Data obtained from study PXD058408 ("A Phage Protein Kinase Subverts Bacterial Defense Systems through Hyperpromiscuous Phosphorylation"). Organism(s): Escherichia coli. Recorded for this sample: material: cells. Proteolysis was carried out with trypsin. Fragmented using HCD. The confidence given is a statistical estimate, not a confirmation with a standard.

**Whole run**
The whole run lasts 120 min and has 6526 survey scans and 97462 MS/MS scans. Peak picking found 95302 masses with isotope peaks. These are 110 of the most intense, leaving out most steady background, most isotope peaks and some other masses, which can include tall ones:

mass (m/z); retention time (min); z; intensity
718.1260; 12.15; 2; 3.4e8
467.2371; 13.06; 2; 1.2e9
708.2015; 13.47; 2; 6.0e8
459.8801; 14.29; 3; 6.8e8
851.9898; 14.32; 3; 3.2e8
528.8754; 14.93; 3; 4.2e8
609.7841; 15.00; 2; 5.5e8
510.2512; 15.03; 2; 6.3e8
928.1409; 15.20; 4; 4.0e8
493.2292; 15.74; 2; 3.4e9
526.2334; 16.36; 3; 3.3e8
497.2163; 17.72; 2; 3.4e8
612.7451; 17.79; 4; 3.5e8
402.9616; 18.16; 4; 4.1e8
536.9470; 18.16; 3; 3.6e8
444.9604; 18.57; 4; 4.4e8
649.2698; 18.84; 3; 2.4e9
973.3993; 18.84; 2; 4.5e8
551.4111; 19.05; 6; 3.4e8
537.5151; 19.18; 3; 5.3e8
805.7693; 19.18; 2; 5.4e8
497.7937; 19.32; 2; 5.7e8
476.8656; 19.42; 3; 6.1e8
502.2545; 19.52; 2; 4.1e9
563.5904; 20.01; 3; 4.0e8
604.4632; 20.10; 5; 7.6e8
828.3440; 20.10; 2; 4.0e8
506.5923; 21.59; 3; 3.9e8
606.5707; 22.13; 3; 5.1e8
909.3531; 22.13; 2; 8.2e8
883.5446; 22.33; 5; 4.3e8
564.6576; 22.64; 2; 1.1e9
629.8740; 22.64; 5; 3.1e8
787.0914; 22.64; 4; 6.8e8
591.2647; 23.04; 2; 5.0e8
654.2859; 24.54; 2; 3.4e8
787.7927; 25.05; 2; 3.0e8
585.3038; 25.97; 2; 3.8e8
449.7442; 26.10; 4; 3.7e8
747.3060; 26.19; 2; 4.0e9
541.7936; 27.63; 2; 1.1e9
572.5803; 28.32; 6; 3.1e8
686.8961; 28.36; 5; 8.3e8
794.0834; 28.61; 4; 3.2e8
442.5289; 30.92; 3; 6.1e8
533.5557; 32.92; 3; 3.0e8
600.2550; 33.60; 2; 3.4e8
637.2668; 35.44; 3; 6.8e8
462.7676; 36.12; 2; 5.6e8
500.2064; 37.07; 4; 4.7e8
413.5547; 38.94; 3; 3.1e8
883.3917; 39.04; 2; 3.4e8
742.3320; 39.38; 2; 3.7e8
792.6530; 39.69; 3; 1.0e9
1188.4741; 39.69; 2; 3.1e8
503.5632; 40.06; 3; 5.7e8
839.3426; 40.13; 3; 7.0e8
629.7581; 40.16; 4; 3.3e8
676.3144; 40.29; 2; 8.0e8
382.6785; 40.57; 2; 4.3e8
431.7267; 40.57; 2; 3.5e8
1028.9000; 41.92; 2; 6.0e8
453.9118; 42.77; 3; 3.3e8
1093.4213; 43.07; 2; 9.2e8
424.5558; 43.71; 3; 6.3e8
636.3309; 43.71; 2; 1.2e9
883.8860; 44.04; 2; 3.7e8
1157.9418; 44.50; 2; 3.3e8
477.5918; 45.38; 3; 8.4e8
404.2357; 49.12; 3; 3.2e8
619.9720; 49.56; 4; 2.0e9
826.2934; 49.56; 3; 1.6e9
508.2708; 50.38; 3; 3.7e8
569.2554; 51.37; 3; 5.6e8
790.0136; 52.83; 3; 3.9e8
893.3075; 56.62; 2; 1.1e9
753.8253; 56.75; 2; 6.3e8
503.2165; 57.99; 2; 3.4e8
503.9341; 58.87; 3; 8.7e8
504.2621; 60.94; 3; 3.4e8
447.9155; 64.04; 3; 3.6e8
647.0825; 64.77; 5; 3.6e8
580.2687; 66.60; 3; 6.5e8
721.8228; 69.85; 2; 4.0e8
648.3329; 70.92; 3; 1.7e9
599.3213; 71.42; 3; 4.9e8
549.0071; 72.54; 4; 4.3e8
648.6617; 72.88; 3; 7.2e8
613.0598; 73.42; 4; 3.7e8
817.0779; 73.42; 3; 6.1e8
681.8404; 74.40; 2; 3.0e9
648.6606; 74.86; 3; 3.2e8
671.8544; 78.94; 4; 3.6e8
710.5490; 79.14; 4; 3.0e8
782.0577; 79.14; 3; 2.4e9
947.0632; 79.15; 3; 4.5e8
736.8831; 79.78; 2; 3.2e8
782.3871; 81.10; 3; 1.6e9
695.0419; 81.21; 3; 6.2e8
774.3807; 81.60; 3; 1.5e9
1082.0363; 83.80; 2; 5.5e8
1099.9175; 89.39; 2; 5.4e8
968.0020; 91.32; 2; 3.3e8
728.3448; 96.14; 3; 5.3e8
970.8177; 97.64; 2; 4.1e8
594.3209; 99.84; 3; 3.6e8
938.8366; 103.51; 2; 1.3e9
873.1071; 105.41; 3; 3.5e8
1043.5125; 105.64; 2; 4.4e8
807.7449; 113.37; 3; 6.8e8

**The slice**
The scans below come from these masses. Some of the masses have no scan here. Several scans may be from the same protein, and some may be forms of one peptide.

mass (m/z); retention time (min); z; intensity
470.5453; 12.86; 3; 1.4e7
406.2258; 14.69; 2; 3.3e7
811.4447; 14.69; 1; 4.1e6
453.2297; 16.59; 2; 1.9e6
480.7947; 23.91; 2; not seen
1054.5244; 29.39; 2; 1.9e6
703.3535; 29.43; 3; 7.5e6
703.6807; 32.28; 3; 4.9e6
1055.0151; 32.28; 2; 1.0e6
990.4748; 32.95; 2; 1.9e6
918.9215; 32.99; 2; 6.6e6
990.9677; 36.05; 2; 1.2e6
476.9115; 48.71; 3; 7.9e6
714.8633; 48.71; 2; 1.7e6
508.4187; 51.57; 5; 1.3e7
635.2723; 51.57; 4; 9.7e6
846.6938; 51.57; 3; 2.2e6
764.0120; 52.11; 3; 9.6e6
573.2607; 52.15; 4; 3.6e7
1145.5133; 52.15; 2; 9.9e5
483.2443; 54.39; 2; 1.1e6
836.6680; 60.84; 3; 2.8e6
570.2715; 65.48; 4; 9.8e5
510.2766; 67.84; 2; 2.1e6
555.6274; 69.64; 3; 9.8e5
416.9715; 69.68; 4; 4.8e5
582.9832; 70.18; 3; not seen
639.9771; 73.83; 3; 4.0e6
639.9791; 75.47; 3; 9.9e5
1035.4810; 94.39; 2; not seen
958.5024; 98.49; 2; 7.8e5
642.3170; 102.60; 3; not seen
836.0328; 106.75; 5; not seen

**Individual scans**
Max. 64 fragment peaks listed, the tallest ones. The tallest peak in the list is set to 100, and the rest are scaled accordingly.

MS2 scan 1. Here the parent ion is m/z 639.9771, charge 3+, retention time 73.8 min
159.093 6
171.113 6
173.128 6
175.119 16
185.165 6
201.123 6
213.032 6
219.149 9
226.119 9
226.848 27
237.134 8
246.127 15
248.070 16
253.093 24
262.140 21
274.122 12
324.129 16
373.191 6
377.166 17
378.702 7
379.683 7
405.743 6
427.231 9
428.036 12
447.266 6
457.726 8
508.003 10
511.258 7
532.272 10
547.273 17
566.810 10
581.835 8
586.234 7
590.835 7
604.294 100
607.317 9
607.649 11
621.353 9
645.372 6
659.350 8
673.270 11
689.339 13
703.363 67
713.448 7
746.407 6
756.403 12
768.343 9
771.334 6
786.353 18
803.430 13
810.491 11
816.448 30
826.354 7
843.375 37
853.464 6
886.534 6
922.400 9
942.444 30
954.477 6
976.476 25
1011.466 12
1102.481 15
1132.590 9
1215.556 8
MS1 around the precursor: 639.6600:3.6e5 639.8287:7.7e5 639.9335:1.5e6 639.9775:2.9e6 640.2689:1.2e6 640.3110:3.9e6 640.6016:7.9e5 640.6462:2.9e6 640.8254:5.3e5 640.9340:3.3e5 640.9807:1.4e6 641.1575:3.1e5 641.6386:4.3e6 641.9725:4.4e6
Fragment annotation:
y_2 262.140
y_3 377.166
y_5 547.273
y_6 604.294
y_7 703.363
y_8 816.448
y_9 976.476
b_5 586.234
b_6 673.270
b_7 786.353
b_8 843.375
b_9 942.444
b_10 1102.481
b_11 1215.556
b_7-H2O 768.343
b_8-NH3 826.354
int. IG 171.113
int. SI-CO 173.128
int. SI 201.123
int. C[Carbamidomethyl]L-CO 246.127
int. C[Carbamidomethyl]L 274.122
int. VC[Carbamidomethyl]L 373.191
Peptide: GYNHNSIGVC[Carbamidomethyl]LVGGIDDK
Match confidence: 0.99

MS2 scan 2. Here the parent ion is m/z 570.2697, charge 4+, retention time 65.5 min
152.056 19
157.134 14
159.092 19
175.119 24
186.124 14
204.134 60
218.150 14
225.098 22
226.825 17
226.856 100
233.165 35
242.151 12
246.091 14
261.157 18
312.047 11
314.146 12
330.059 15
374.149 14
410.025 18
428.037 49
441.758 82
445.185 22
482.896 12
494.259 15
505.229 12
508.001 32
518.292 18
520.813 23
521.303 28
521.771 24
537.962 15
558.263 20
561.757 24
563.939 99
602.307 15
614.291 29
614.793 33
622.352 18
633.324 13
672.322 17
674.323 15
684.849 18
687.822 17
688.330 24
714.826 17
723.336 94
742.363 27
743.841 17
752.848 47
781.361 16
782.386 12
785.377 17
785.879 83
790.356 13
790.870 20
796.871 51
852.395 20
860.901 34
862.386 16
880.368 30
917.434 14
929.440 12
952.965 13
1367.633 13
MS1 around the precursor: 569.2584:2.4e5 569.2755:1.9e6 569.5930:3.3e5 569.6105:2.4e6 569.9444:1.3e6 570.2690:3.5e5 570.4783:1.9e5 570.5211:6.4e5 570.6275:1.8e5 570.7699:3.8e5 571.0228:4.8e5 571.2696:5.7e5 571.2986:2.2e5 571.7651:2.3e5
Fragment annotation:
y_4 518.292
y_5 633.324
y_11 2+ 723.336
y_12 2+ 796.871
y_13 2+ 860.901
y_14 2+ 917.434
y_15 2+ 952.965
b_2 246.091
b_3 374.149
b_4 445.185
b_5 558.263
y_11-NH3 2+ 714.826
y_13-NH3 2+ 852.395
int. NQA 314.146
W immonium 159.092
Peptide: MNQAIQFPDREEWDENKK
Match confidence: 0.90
Protein: Uncharacterized protein YrdB (yrdB, P45795)

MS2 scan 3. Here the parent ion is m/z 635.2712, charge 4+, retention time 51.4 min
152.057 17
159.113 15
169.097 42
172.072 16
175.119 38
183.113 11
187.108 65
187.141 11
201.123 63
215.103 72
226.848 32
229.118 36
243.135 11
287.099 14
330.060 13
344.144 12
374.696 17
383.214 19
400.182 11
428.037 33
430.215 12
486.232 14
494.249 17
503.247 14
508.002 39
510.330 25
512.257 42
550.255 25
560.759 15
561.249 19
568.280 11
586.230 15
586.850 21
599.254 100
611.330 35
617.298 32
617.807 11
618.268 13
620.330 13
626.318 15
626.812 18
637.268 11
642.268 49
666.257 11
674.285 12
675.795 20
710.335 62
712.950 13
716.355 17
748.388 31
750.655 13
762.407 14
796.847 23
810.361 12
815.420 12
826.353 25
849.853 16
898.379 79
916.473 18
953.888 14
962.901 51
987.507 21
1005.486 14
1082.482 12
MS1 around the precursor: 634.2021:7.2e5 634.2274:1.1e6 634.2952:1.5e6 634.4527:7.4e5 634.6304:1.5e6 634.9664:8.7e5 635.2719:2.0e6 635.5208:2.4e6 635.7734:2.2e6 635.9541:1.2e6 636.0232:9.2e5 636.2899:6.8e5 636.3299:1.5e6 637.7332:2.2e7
Fragment annotation:
y_1 175.119
y_3 383.214
y_4 512.257
y_5 611.330
y_6 748.388
y_6 2+ 374.696
y_8 1005.486
y_8 2+ 503.247
y_9 2+ 560.759
y_10 2+ 617.298
y_12 2+ 710.335
y_14 2+ 962.901
y_14 3+ 642.268
b_2 215.103
y_4-H2O 494.249
y_7-NH3 2+ 430.215
y_14-H2O 2+ 953.888
a_2 187.108
int. DGN 287.099
int. DLD 344.144
int. LDGN 400.182
Peptide: VDLDGNPC[Glutathione]GELDEQHVEHAR
Match confidence: 0.85
Could also be: something unlisted [0.15]
Protein: RNA chaperone ProQ (proQ, P45577)

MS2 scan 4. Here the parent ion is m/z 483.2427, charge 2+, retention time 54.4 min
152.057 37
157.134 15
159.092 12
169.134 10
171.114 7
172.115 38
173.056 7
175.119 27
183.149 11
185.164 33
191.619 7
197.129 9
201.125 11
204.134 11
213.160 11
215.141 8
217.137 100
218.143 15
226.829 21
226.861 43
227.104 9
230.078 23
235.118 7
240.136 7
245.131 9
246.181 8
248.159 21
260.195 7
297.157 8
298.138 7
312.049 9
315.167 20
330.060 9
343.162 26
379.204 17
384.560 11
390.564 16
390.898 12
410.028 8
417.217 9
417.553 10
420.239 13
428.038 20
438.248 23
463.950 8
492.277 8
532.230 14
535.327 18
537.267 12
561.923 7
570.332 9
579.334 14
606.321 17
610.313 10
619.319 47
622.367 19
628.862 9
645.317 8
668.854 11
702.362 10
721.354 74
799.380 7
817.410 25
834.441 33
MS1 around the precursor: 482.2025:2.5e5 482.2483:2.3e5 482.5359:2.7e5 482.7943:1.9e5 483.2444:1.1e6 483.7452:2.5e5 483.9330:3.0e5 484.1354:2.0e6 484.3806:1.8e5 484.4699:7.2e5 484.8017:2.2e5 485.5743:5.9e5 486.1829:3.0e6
Fragment annotation:
y_2 248.159
y_3 379.204
y_4 492.277
y_5 606.321
y_6 721.354
y_7 834.441
b_2 245.131
y_7-NH3 817.410
a_2 217.137
int. IDN 343.162
Peptide: MIDNLMTK
Match confidence: 0.99

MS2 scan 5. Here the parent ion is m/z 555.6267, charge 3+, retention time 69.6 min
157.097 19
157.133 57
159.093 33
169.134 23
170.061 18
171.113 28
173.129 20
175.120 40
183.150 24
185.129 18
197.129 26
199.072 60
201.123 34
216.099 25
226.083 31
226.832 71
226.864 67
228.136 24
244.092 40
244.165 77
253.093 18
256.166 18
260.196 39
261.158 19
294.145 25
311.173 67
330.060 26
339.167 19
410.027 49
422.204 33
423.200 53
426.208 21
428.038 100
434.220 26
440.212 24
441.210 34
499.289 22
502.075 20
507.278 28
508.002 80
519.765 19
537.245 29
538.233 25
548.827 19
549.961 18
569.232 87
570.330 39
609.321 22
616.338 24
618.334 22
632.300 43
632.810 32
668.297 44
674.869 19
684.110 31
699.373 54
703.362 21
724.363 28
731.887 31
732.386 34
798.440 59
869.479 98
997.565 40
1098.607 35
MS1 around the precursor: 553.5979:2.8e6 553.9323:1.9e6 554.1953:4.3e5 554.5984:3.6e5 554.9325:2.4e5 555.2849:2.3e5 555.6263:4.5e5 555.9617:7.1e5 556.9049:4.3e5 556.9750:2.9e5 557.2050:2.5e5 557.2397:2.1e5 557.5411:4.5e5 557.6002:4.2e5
Fragment annotation:
y_2 260.196
y_4 570.330
y_5 699.373
y_6 798.440
y_7 869.479
y_8 997.565
y_8 2+ 499.289
y_9 2+ 548.827
y_11 2+ 674.869
y_12 2+ 731.887
b_5 569.232
b_6 668.297
b_8 2+ 434.220
y_12 2+ 13C 732.386
Peptide: TTNHDVKAVEYFLK
Match confidence: 0.99
Protein: Adenylosuccinate lyase (purB, P0AB89)

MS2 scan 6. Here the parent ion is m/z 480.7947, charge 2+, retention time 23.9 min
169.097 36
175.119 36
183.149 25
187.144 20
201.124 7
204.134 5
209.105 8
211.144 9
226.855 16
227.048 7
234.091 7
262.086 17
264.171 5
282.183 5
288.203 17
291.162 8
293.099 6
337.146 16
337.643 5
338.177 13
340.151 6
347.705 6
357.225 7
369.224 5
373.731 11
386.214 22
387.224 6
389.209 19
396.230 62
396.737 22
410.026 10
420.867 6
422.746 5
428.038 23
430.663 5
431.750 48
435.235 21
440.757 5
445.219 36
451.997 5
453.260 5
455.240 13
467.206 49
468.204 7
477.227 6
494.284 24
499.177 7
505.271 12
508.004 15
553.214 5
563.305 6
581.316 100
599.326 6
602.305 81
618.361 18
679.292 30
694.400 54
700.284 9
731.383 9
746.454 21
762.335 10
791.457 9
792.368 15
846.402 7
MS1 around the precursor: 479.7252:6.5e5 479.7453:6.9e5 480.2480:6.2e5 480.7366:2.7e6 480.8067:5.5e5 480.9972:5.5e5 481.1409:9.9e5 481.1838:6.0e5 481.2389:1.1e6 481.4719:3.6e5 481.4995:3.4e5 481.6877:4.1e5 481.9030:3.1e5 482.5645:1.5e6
Fragment annotation:
y_1 175.119
y_4 505.271
y_5 618.361
y_6 746.454
y_6 2+ 373.731
y_3-H2O 386.214
a_2 187.144
Peptide: TIKITQTR
Match confidence: 0.90
Protein: Large ribosomal subunit protein uL30 (rpmD, P0AG53)

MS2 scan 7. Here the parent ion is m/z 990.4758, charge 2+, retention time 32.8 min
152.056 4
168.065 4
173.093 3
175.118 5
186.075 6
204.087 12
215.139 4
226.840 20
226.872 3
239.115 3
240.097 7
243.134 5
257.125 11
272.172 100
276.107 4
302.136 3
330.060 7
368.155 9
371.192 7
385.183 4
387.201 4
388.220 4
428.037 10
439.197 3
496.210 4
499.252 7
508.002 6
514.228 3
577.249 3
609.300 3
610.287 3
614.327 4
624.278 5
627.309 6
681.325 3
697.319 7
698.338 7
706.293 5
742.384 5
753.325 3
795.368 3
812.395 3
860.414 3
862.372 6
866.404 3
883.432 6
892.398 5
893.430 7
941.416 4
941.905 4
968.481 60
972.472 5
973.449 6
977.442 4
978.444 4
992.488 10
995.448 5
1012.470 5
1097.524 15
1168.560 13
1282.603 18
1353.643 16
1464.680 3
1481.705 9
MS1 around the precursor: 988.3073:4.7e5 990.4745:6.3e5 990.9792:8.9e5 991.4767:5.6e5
Fragment annotation:
y_1 175.118
y_2 272.172
y_3 387.201
y_5 614.327
y_6 742.384
y_8 968.481
y_9 1097.524
y_10 1168.560
y_11 1282.603
y_12 1353.643
y_13 1481.705
b_2 243.134
b_3 371.192
b_4 499.252
b_5 627.309
b_7 812.395
b_8 883.432
b_9 1012.470
y_13-NH3 1464.680
y_15-H2O 2+ 860.414
b_5-H2O 609.300
b_5-NH3 610.287
b_6-NH3 681.325
b_7-NH3 795.368
b_8-NH3 866.404
b_9-NH3 995.448
a_2 215.139
int. QQ 257.125
int. QQQ 385.183
int. EQQQ 514.228
int. PEQQVD 697.319
Peptide: LEQQQANAEPEQQVDPR
Match confidence: 0.99
Protein: Ion-translocating oxidoreductase complex subunit C (rsxC, P77611)

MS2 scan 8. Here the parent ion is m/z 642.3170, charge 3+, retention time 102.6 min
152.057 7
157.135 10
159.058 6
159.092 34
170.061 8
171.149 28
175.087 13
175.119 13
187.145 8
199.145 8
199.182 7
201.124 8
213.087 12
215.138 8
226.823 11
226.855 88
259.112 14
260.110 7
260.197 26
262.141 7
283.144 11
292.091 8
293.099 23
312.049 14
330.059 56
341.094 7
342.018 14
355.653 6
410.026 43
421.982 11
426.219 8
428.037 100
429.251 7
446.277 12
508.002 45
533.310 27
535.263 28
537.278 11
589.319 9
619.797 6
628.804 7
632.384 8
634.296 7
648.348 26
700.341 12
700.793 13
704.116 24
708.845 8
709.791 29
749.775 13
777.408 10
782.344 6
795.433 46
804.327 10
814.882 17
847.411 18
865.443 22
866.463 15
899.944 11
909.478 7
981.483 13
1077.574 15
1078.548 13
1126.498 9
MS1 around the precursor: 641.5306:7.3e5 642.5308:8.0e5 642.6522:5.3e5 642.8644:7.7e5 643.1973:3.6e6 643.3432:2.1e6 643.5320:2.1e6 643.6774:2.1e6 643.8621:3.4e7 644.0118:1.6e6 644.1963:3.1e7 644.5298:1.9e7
Fragment annotation:
y_1 175.119
y_4 535.263
y_5 648.348
y_7 866.463
y_8 981.483
y_9 1078.548
b_5 537.278
b_6 700.341
b_7 847.411
y_6-H2O 777.408
Peptide: AQHTVYFPDAFLTQMR
Match confidence: 0.99
Protein: Ribosomal RNA small subunit methyltransferase F (rsmF, Q8XCL9)

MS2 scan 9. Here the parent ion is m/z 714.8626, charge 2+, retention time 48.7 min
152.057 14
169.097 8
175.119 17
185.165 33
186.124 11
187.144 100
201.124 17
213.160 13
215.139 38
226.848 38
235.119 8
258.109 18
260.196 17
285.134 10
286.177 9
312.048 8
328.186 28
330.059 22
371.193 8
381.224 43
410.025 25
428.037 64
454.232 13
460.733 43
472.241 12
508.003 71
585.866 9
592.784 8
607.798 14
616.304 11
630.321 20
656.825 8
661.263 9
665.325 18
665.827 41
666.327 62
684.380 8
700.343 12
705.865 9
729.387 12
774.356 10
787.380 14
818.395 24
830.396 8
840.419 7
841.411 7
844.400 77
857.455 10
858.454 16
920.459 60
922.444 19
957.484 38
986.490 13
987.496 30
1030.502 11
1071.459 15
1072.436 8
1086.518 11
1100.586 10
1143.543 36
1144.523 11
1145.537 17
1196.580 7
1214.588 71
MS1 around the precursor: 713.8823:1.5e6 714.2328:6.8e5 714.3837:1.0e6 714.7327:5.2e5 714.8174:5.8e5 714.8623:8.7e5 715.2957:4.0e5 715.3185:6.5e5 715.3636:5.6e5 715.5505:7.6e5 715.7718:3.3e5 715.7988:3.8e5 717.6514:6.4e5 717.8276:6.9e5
Fragment annotation:
y_3 381.224
y_6 700.343
y_7 787.380
y_8 844.400
y_9 957.484
y_10 1086.518
y_11 1143.543
y_12 1214.588
y_12 2+ 607.798
b_2 215.139
b_3 286.177
b_5 472.241
b_8 729.387
b_12 1145.537
y_12-H2O 1196.580
b_5-H2O 454.232
b_11-H2O 1030.502
a_2 187.144
p-H2O 2+ 705.865
int. AGE 258.109
int. IAGE 371.193
Peptide: TIAGEIGSSTMPHK
Match confidence: 0.99
Protein: Adenylosuccinate lyase (purB, P0AB89)

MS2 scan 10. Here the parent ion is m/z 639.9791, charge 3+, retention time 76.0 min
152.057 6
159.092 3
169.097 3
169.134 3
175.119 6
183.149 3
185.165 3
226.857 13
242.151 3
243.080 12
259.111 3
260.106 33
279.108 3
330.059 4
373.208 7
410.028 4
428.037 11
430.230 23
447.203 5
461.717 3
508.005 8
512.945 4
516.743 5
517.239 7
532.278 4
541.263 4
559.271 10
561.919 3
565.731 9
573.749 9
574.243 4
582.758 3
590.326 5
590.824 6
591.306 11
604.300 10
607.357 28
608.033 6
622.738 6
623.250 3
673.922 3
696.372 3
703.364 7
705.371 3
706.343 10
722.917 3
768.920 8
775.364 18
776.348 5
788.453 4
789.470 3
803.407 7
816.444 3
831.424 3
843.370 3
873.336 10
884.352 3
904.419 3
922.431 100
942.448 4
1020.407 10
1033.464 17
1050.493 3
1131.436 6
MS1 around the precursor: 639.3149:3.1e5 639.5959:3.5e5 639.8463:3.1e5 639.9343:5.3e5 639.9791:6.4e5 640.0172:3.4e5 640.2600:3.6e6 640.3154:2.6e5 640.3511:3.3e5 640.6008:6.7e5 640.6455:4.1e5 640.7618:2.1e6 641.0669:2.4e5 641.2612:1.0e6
Same precursor as scan 1, but 2 min later. Shared peaks include scan 1's b_8, b_9, y_6, y_7 and y_8.
Fragment annotation:
y_6 604.300
y_7 703.364
y_8 816.444
b_8 843.370
b_9 942.448
y_17-NH3 2+ 922.431
Peptide: GYNHNSIGVC[Carbamidomethyl]LVGGIDDK
Match confidence: 0.90

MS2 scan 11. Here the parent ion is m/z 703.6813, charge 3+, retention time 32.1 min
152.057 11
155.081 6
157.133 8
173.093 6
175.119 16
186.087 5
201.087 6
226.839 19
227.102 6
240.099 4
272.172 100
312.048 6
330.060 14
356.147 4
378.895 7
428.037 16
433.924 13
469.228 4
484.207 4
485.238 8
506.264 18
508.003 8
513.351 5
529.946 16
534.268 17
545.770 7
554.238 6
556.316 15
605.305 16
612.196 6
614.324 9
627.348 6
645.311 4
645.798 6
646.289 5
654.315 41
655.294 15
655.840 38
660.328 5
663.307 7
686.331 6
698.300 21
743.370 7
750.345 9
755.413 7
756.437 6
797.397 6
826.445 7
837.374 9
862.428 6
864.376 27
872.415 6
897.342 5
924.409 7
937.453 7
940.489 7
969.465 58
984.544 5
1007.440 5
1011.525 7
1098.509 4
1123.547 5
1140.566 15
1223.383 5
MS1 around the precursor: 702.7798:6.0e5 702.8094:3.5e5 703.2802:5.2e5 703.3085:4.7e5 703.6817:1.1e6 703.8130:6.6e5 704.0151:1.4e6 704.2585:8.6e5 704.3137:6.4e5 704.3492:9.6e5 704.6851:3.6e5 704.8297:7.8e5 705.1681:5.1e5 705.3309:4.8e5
Fragment annotation:
y_1 175.119
y_2 272.172
y_5 614.324
y_6 743.370
y_7 872.415
y_8 969.465
y_8 2+ 485.238
y_9 1098.509
b_5 627.348
b_6 755.413
b_7 826.445
b_8 940.489
b_9 1011.525
b_9 2+ 506.264
b_10 1140.566
b_10-NH3 1123.547
int. EPE 356.147
int. PEEQ 484.207
int. PEEQVD 698.300
Peptide: KLEQQQANAEPEEQVDPR
Match confidence: 0.99
Protein: Ion-translocating oxidoreductase complex subunit C (rsxC, P77611)

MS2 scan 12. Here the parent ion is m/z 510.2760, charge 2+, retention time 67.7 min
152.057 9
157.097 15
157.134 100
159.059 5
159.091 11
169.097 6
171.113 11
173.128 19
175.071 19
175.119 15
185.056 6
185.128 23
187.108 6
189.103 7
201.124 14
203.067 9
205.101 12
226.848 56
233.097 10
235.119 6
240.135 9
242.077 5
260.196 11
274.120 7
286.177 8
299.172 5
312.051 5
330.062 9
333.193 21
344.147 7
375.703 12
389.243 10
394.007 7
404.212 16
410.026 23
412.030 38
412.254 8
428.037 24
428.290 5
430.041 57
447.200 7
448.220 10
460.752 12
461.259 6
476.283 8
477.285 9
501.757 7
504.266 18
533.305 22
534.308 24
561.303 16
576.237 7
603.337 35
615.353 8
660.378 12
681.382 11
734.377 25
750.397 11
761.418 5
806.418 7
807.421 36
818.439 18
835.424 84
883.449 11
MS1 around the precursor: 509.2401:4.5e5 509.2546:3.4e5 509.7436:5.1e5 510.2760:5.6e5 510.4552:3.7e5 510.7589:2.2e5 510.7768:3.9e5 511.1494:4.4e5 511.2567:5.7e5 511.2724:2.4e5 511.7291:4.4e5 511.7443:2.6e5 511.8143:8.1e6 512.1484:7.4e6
Fragment annotation:
y_2 260.196
y_3 389.243
y_4 504.266
y_5 603.337
y_6 734.377
y_7 835.424
b_2 185.128
b_3 286.177
a_2 157.134
p-NH3 2+ 501.757
int. VDE 344.147
Peptide: AITMVDELK
Match confidence: 0.99
Protein: Adenylosuccinate lyase (purB, P0AB89)
Probably mixed in: DSGTVLDWK, charge 2, m/z 510.75; its peaks: b_2 203.067, y_2 333.193, y_3 448.220, y_4 561.303, y_6 761.418, y_7 818.439

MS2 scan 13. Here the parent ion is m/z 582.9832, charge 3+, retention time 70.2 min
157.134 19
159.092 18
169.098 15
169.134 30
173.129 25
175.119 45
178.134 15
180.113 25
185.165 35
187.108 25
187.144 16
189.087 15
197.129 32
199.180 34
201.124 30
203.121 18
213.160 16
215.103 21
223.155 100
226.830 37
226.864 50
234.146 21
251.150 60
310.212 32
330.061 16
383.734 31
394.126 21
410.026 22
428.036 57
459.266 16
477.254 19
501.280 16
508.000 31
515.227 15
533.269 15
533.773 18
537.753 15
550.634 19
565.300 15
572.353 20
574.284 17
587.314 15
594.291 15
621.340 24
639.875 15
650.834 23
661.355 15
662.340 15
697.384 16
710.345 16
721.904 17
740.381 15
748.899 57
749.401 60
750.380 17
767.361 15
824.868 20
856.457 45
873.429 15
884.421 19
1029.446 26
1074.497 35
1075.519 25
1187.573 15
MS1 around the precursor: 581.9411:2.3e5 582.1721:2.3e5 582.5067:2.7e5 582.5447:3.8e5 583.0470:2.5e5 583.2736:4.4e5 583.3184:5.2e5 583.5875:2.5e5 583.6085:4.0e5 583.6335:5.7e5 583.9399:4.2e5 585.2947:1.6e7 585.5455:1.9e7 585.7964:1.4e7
Fragment annotation:
y_1 175.119
y_5 621.340
y_7 873.429
y_9 1074.497
y_9 2+ 537.753
y_10 1187.573
y_10 2+ 594.291
y_11 2+ 650.834
y_13 2+ 748.899
b_2 251.150
y_13-NH3 2+ 740.381
a_2 223.155
int. IPV 310.212
y_13 2+ 13C 749.401
Peptide: HIPVLISNHDTMLTR
Match confidence: 0.99
Protein: DNA adenine methylase (dam, P0AEE9)

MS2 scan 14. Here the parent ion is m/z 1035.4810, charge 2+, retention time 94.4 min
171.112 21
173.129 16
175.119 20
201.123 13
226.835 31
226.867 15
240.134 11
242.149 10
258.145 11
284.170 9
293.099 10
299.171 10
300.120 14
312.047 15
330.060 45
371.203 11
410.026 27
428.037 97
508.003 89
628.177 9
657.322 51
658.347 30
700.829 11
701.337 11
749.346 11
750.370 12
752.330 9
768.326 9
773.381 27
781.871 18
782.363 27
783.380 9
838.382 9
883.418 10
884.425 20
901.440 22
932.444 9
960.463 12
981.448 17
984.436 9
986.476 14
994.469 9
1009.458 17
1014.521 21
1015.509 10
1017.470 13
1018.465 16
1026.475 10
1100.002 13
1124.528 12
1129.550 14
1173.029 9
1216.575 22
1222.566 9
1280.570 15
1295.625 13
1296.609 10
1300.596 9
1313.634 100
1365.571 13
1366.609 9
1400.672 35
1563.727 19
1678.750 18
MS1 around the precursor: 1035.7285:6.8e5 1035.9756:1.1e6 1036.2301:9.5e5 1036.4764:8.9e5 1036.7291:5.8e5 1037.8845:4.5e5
Fragment annotation: no ion series assigned
Peptide: no confident match

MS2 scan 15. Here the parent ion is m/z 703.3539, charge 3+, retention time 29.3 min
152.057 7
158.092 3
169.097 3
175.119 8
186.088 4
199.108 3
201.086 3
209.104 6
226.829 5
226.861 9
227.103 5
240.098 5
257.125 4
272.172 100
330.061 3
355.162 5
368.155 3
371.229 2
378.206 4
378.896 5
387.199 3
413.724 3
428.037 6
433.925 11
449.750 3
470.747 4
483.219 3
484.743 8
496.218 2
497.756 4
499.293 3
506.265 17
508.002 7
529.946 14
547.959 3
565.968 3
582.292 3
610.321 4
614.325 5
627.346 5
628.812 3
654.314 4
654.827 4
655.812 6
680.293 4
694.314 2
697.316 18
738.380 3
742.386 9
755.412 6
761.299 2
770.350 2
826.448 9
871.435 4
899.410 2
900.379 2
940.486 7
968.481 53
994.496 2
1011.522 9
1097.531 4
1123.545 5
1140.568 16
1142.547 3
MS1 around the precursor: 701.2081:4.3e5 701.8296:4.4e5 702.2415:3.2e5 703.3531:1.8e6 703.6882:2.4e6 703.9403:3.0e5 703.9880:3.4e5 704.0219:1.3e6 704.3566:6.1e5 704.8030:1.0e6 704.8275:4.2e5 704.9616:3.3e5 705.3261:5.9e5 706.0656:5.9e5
Against scan 7, the neutral mass is about 128.10 Da heavier. Recurring here: that scan's y_1, y_2, y_3, y_5, y_6, y_8 and y_9. Moved by the same mass: scan 7's b_2 to 371.229 (b_3 here), b_3 to 499.293 (b_4 here), b_4 to 627.346 (b_5 here), b_5 to 755.412 (b_6 here), b_7 to 940.486 (b_8 here).
Fragment annotation:
y_1 175.119
y_2 272.172
y_3 387.199
y_5 614.325
y_6 742.386
y_7 871.435
y_8 968.481
y_8 2+ 484.743
y_9 1097.531
b_3 371.229
b_4 499.293
b_5 627.346
b_6 755.412
b_6 2+ 378.206
b_7 826.448
b_7 2+ 413.724
b_8 940.486
b_8 2+ 470.747
b_9 1011.522
b_9 2+ 506.265
b_10 1140.568
y_1-NH3 158.092
b_5-NH3 610.321
b_6-NH3 738.380
b_9-NH3 994.496
b_9-NH3 2+ 497.756
b_10-NH3 1123.545
int. AN 186.088
int. EP-CO 199.108
int. AE 201.086
int. EP 227.103
int. QQ 257.125
int. PEQ 355.162
int. PEQQ 483.219
int. PEQQV 582.292
int. PEQQVD 697.316
Peptide: KLEQQQANAEPEQQVDPR
Match confidence: 0.99
Protein: Ion-translocating oxidoreductase complex subunit C (rsxC, P77611)

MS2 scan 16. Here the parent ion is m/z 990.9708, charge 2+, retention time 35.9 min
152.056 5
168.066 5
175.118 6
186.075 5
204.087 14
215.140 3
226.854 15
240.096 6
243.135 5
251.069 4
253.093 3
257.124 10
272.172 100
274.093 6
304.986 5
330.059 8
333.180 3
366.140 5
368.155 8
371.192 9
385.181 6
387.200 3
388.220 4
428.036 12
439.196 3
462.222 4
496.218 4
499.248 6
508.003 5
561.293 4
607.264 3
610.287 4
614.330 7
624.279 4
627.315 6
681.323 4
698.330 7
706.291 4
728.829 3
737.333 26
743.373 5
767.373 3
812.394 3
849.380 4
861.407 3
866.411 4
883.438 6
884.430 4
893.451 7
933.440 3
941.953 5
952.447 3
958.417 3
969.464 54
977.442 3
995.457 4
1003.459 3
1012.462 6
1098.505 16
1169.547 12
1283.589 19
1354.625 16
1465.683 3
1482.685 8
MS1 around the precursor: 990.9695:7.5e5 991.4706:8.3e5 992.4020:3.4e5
Relative to scan 11, this peptide measures about 128.10 Da lighter. The peaks in common include scan 11's y_1, y_2, y_5, y_6, y_8 and y_9. Moved by the same mass: that scan's b_5 to 499.248 (b_4 here), b_6 to 627.315 (b_5 here), b_8 to 812.394 (b_7 here), b_9 to 883.438 (b_8 here), b_10 to 1012.462 (b_9 here).
Fragment annotation:
y_1 175.118
y_2 272.172
y_3 387.200
y_5 614.330
y_6 743.373
y_8 969.464
y_9 1098.505
y_10 1169.547
y_11 1283.589
y_12 1354.625
y_13 1482.685
b_2 243.135
b_3 371.192
b_4 499.248
b_5 627.315
b_7 812.394
b_8 883.438
b_9 1012.462
y_8-NH3 952.447
y_13-NH3 1465.683
b_5-NH3 610.287
b_6-NH3 681.323
b_8-NH3 866.411
b_9-NH3 995.457
a_2 215.140
int. QQ 257.124
int. QQQ 385.181
Peptide: LEQQQANAEPEEQVDPR
Match confidence: 0.99
Protein: Ion-translocating oxidoreductase complex subunit C (rsxC, P77611)

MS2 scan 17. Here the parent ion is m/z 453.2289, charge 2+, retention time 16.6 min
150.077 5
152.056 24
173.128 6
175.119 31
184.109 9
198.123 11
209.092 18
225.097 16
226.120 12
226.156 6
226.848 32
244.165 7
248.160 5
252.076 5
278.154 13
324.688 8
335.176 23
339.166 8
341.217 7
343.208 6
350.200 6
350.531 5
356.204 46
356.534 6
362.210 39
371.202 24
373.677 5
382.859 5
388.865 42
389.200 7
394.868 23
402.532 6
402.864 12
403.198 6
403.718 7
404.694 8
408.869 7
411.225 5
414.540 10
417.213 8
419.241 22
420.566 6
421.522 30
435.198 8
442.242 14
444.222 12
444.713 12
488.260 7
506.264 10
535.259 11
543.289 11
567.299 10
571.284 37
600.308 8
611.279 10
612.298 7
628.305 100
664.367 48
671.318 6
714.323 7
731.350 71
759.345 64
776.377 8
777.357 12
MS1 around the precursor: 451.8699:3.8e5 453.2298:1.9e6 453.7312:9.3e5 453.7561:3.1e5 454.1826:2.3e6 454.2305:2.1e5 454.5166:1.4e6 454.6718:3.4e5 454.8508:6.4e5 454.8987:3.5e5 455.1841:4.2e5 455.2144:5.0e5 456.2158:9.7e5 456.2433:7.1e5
Fragment annotation:
y_2 278.154
y_3 335.176
y_5 535.259
b_3 371.202
b_4 442.242
b_5 571.284
b_6 628.305
b_7 759.345
b_6-NH3 611.279
a_3 343.208
a_5 543.289
a_6 600.308
a_7 731.350
p-H2O 2+ 444.222
p-NH3 2+ 444.713
Peptide: RVDAEGMK
Match confidence: 0.99
Protein: Adenylosuccinate lyase (purB, P0AB89)

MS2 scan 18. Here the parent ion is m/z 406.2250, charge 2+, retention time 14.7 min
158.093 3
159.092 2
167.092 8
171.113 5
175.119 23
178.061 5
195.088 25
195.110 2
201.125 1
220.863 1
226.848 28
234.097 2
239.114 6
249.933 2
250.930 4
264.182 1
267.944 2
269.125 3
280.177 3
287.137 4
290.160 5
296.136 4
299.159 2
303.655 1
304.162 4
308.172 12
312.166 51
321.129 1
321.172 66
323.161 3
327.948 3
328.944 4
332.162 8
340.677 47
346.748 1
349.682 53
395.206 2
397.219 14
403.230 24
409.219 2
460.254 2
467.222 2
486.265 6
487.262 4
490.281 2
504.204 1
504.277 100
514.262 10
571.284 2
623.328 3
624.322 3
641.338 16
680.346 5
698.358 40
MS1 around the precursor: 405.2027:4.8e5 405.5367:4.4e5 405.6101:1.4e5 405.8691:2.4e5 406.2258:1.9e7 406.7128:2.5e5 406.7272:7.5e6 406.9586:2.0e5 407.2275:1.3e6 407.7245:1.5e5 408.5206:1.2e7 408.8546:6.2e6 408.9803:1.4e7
Fragment annotation:
y_1 175.119
y_2 304.162
y_3 403.230
y_4 504.277
y_5 641.338
y_5 2+ 321.172
y_6 698.358
y_6 2+ 349.682
b_2 171.113
b_3 308.172
b_4 409.219
y_1-NH3 158.093
y_2-NH3 287.137
y_4-H2O 486.265
y_5-H2O 623.328
y_5-H2O 2+ 312.166
y_6-H2O 680.346
y_6-H2O 2+ 340.677
b_3-H2O 290.160
b_5-H2O 490.281
a_3 280.177
p-H2O 2+ 397.219
int. GH-CO 167.092
int. GH 195.088
int. TV 201.125
int. HT 239.114
int. GHT 296.136
int. GHTV 395.206
int. HTVE 467.222
Peptide: IGHTVER
Match confidence: 0.99
Protein: Large ribosomal subunit protein uL30 (rpmD, P0AG53)

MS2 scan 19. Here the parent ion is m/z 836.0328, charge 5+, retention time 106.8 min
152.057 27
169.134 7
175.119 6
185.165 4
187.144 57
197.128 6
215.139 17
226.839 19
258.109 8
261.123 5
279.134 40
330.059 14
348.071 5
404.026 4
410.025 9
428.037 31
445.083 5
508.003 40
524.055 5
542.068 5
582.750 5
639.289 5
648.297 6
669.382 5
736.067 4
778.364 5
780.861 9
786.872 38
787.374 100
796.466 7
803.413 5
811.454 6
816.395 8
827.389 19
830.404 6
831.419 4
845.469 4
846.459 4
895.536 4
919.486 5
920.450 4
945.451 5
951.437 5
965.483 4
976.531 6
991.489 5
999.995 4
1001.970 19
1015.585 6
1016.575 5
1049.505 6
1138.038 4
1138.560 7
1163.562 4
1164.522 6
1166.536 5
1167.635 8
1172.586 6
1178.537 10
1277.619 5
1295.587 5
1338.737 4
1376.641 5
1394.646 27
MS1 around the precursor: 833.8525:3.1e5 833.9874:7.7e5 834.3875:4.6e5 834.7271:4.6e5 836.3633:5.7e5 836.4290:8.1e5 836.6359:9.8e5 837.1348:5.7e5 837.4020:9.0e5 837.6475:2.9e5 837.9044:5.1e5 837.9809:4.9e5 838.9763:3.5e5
Fragment annotation:
y_7 796.466
y_8 895.536
y_11 1167.635
y_13 2+ 669.382
y_16 2+ 811.454
y_18 2+ 919.486
y_19 2+ 976.531
b_2 215.139
b_9 816.395
y_22-NH3 2+ 1163.562
b_2-H2O 197.128
b_16-H2O 2+ 803.413
a_2 187.144
Peptide: TIAGEIGSSTMPHKVNPIDFENSEGNLGLSNAVLQHLASK
Match confidence: 0.60
Could also be: something unlisted [0.40]
Protein: Adenylosuccinate lyase (purB, P0AB89), if the peptide is right

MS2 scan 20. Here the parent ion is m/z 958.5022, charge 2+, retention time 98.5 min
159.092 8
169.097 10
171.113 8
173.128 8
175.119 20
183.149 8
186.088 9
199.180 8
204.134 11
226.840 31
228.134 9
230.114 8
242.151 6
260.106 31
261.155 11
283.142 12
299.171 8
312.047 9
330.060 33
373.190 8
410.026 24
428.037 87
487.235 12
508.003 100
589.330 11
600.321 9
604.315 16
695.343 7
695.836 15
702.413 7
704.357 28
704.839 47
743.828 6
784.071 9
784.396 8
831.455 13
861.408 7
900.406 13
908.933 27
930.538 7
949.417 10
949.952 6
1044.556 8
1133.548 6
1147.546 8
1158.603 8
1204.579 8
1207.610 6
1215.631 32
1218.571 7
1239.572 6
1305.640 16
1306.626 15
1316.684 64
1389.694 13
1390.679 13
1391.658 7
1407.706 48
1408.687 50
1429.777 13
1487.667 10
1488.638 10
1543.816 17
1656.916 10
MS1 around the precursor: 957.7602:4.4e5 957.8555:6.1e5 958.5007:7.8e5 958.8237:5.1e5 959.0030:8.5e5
Fragment annotation:
y_1 175.119
y_5 589.330
y_6 702.413
y_7 831.455
y_8 930.538
y_9 1044.556
y_10 1158.603
y_11 1215.631
y_12 1316.684
y_13 1429.777
y_14 1543.816
y_15 1656.916
b_2 260.106
b_3 373.190
b_4 487.235
b_5 600.321
Peptide: MQLNITGNNVEITEALR
Match confidence: 0.99
Protein: Ribosome hibernation promoting factor (hpf, P0AFX2)

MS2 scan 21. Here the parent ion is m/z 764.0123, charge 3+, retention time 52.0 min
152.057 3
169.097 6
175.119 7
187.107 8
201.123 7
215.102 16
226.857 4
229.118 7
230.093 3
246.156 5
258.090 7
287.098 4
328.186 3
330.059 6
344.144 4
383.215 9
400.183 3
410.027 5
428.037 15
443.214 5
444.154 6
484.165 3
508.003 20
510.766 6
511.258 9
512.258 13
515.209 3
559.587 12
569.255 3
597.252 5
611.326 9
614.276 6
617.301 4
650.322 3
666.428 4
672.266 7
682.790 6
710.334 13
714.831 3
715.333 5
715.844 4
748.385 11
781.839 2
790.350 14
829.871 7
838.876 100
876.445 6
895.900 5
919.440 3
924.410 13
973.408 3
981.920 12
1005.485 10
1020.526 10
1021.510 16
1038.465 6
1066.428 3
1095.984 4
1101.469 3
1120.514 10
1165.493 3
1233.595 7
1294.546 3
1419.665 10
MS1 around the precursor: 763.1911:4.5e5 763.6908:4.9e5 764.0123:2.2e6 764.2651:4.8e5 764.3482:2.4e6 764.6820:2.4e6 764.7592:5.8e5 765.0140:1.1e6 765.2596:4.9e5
Against scan 3, this peptide measures about 248.04 Da lighter. Shared peaks include that scan's y_1, y_3, y_4, y_5, y_6, y_8, y_10 2+ and y_12 2+. Moved by the same mass, divided by the ion's charge: that scan's y_14 2+ to 838.876.
Fragment annotation:
y_1 175.119
y_2 246.156
y_3 383.215
y_4 512.258
y_5 611.326
y_6 748.385
y_7 876.445
y_8 1005.485
y_9 1120.514
y_10 1233.595
y_10 2+ 617.301
y_12 1419.665
y_12 2+ 710.334
y_13 2+ 790.350
y_14 2+ 838.876
y_15 2+ 895.900
y_16 2+ 924.410
y_17 2+ 981.920
y_18 2+ 1038.465
y_19 2+ 1095.984
b_2 215.102
b_3 328.186
b_4 443.214
b_6 614.276
y_13-NH3 2+ 781.839
y_14-H2O 2+ 829.871
y_17-NH3 2+ 973.408
b_6-NH3 597.252
a_2 187.107
int. DL-CO 201.123
int. DL 229.118
int. PC[Carbamidomethyl] 258.090
int. DGN 287.098
int. DLD 344.144
int. LDGN 400.183
int. PC[Carbamidomethyl]GE 444.154
int. PC[Carbamidomethyl]GELD 672.266
Peptide: VDLDGNPC[Carbamidomethyl]GELDEQHVEHAR
Match confidence: 0.99
Protein: RNA chaperone ProQ (proQ, P45577)

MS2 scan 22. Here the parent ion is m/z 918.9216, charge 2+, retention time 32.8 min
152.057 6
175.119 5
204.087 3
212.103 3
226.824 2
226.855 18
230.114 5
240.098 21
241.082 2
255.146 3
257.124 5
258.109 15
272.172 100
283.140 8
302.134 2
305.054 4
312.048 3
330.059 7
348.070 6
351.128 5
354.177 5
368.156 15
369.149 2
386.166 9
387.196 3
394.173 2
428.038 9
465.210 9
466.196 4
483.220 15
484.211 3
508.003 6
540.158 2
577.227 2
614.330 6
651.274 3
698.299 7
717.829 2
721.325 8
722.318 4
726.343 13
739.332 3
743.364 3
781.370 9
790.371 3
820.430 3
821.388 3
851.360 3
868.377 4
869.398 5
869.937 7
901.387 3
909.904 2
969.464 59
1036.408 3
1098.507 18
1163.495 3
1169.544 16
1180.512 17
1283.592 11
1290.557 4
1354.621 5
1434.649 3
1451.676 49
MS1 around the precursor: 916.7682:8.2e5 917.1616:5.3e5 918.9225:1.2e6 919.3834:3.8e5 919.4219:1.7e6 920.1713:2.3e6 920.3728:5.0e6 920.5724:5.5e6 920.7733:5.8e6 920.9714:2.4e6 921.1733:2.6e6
Fragment annotation:
y_1 175.119
y_2 272.172
y_3 387.196
y_5 614.330
y_6 743.364
y_8 969.464
y_9 1098.507
y_10 1169.544
y_11 1283.592
y_12 1354.621
y_13 1451.676
y_13 2+ 726.343
y_14 2+ 790.371
b_2 258.109
b_3 386.166
b_4 483.220
b_7 739.332
b_8 868.377
y_2-NH3 255.146
y_13-NH3 1434.649
y_13-NH3 2+ 717.829
y_14-H2O 2+ 781.370
b_2-H2O 240.098
b_2-NH3 241.082
b_3-H2O 368.156
b_4-H2O 465.210
b_4-NH3 466.196
b_6-NH3 651.274
b_7-H2O 721.325
b_7-NH3 722.318
b_8-NH3 851.360
a_2 230.114
int. QQ 257.124
int. PAN 283.140
int. QQP 354.177
int. PEEQVD 698.299
Peptide: EQQPANAEPEEQVDPR
Match confidence: 0.99
Protein: Ion-translocating oxidoreductase complex subunit C (rsxC, P77611)

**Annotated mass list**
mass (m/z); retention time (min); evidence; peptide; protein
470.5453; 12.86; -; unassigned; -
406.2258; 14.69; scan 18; IGHTVER; rpmD
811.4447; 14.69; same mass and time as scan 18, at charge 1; IGHTVER; rpmD
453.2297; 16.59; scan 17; RVDAEGMK; purB
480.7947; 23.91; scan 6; TIKITQTR; rpmD
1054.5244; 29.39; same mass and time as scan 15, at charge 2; KLEQQQANAEPEQQVDPR; rsxC
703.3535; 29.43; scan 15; KLEQQQANAEPEQQVDPR; rsxC
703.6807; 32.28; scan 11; KLEQQQANAEPEEQVDPR; rsxC
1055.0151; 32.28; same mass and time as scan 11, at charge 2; KLEQQQANAEPEEQVDPR; rsxC
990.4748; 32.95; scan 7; LEQQQANAEPEQQVDPR; rsxC
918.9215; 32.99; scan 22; EQQPANAEPEEQVDPR; rsxC
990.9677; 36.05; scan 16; LEQQQANAEPEEQVDPR; rsxC
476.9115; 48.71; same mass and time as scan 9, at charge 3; TIAGEIGSSTMPHK; purB
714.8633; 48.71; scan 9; TIAGEIGSSTMPHK; purB
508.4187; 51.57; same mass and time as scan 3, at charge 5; VDLDGNPC[Glutathione]GELDEQHVEHAR; proQ
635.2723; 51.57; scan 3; VDLDGNPC[Glutathione]GELDEQHVEHAR; proQ
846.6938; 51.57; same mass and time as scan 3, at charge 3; VDLDGNPC[Glutathione]GELDEQHVEHAR; proQ
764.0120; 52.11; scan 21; VDLDGNPC[Carbamidomethyl]GELDEQHVEHAR; proQ
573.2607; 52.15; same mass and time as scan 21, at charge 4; VDLDGNPC[Carbamidomethyl]GELDEQHVEHAR; proQ
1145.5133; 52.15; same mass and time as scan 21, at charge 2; VDLDGNPC[Carbamidomethyl]GELDEQHVEHAR; proQ
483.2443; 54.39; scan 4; MIDNLMTK; -
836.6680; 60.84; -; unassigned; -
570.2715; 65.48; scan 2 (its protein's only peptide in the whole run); MNQAIQFPDREEWDENKK; yrdB (rests on one peptide)
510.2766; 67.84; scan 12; AITMVDELK; purB
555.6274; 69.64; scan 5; TTNHDVKAVEYFLK; purB
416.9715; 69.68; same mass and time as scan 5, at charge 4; TTNHDVKAVEYFLK; purB
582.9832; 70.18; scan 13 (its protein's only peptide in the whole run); HIPVLISNHDTMLTR; dam (rests on one peptide)
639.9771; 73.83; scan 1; GYNHNSIGVC[Carbamidomethyl]LVGGIDDK; -
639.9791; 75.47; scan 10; GYNHNSIGVC[Carbamidomethyl]LVGGIDDK; -
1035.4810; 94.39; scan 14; unassigned; -
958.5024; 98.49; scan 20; MQLNITGNNVEITEALR; hpf
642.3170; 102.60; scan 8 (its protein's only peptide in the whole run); AQHTVYFPDAFLTQMR; rsmF (rests on one peptide)
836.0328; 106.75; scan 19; TIAGEIGSSTMPHKVNPIDFENSEGNLGLSNAVLQHLASK (uncertain); purB, if the peptide is right

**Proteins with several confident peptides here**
- Scans 5, 9, 12 and 17: 4 peptides of Adenylosuccinate lyase (purB, P0AB89). These scans cover residues 88-101, 288-301, 413-420 and 448-456 of its 456 residues. Scan 19 may belong here too.
- Scans 6 and 18: 2 peptides of Large ribosomal subunit protein uL30 (rpmD, P0AG53). These scans cover residues 4-11 and 32-38 of its 59 residues.
- Scans 7, 11, 15, 16 and 22: 5 peptides of Ion-translocating oxidoreductase complex subunit C (rsxC, P77611). These scans cover residues 570-587, 602-619 and 668-683 of its 740 residues.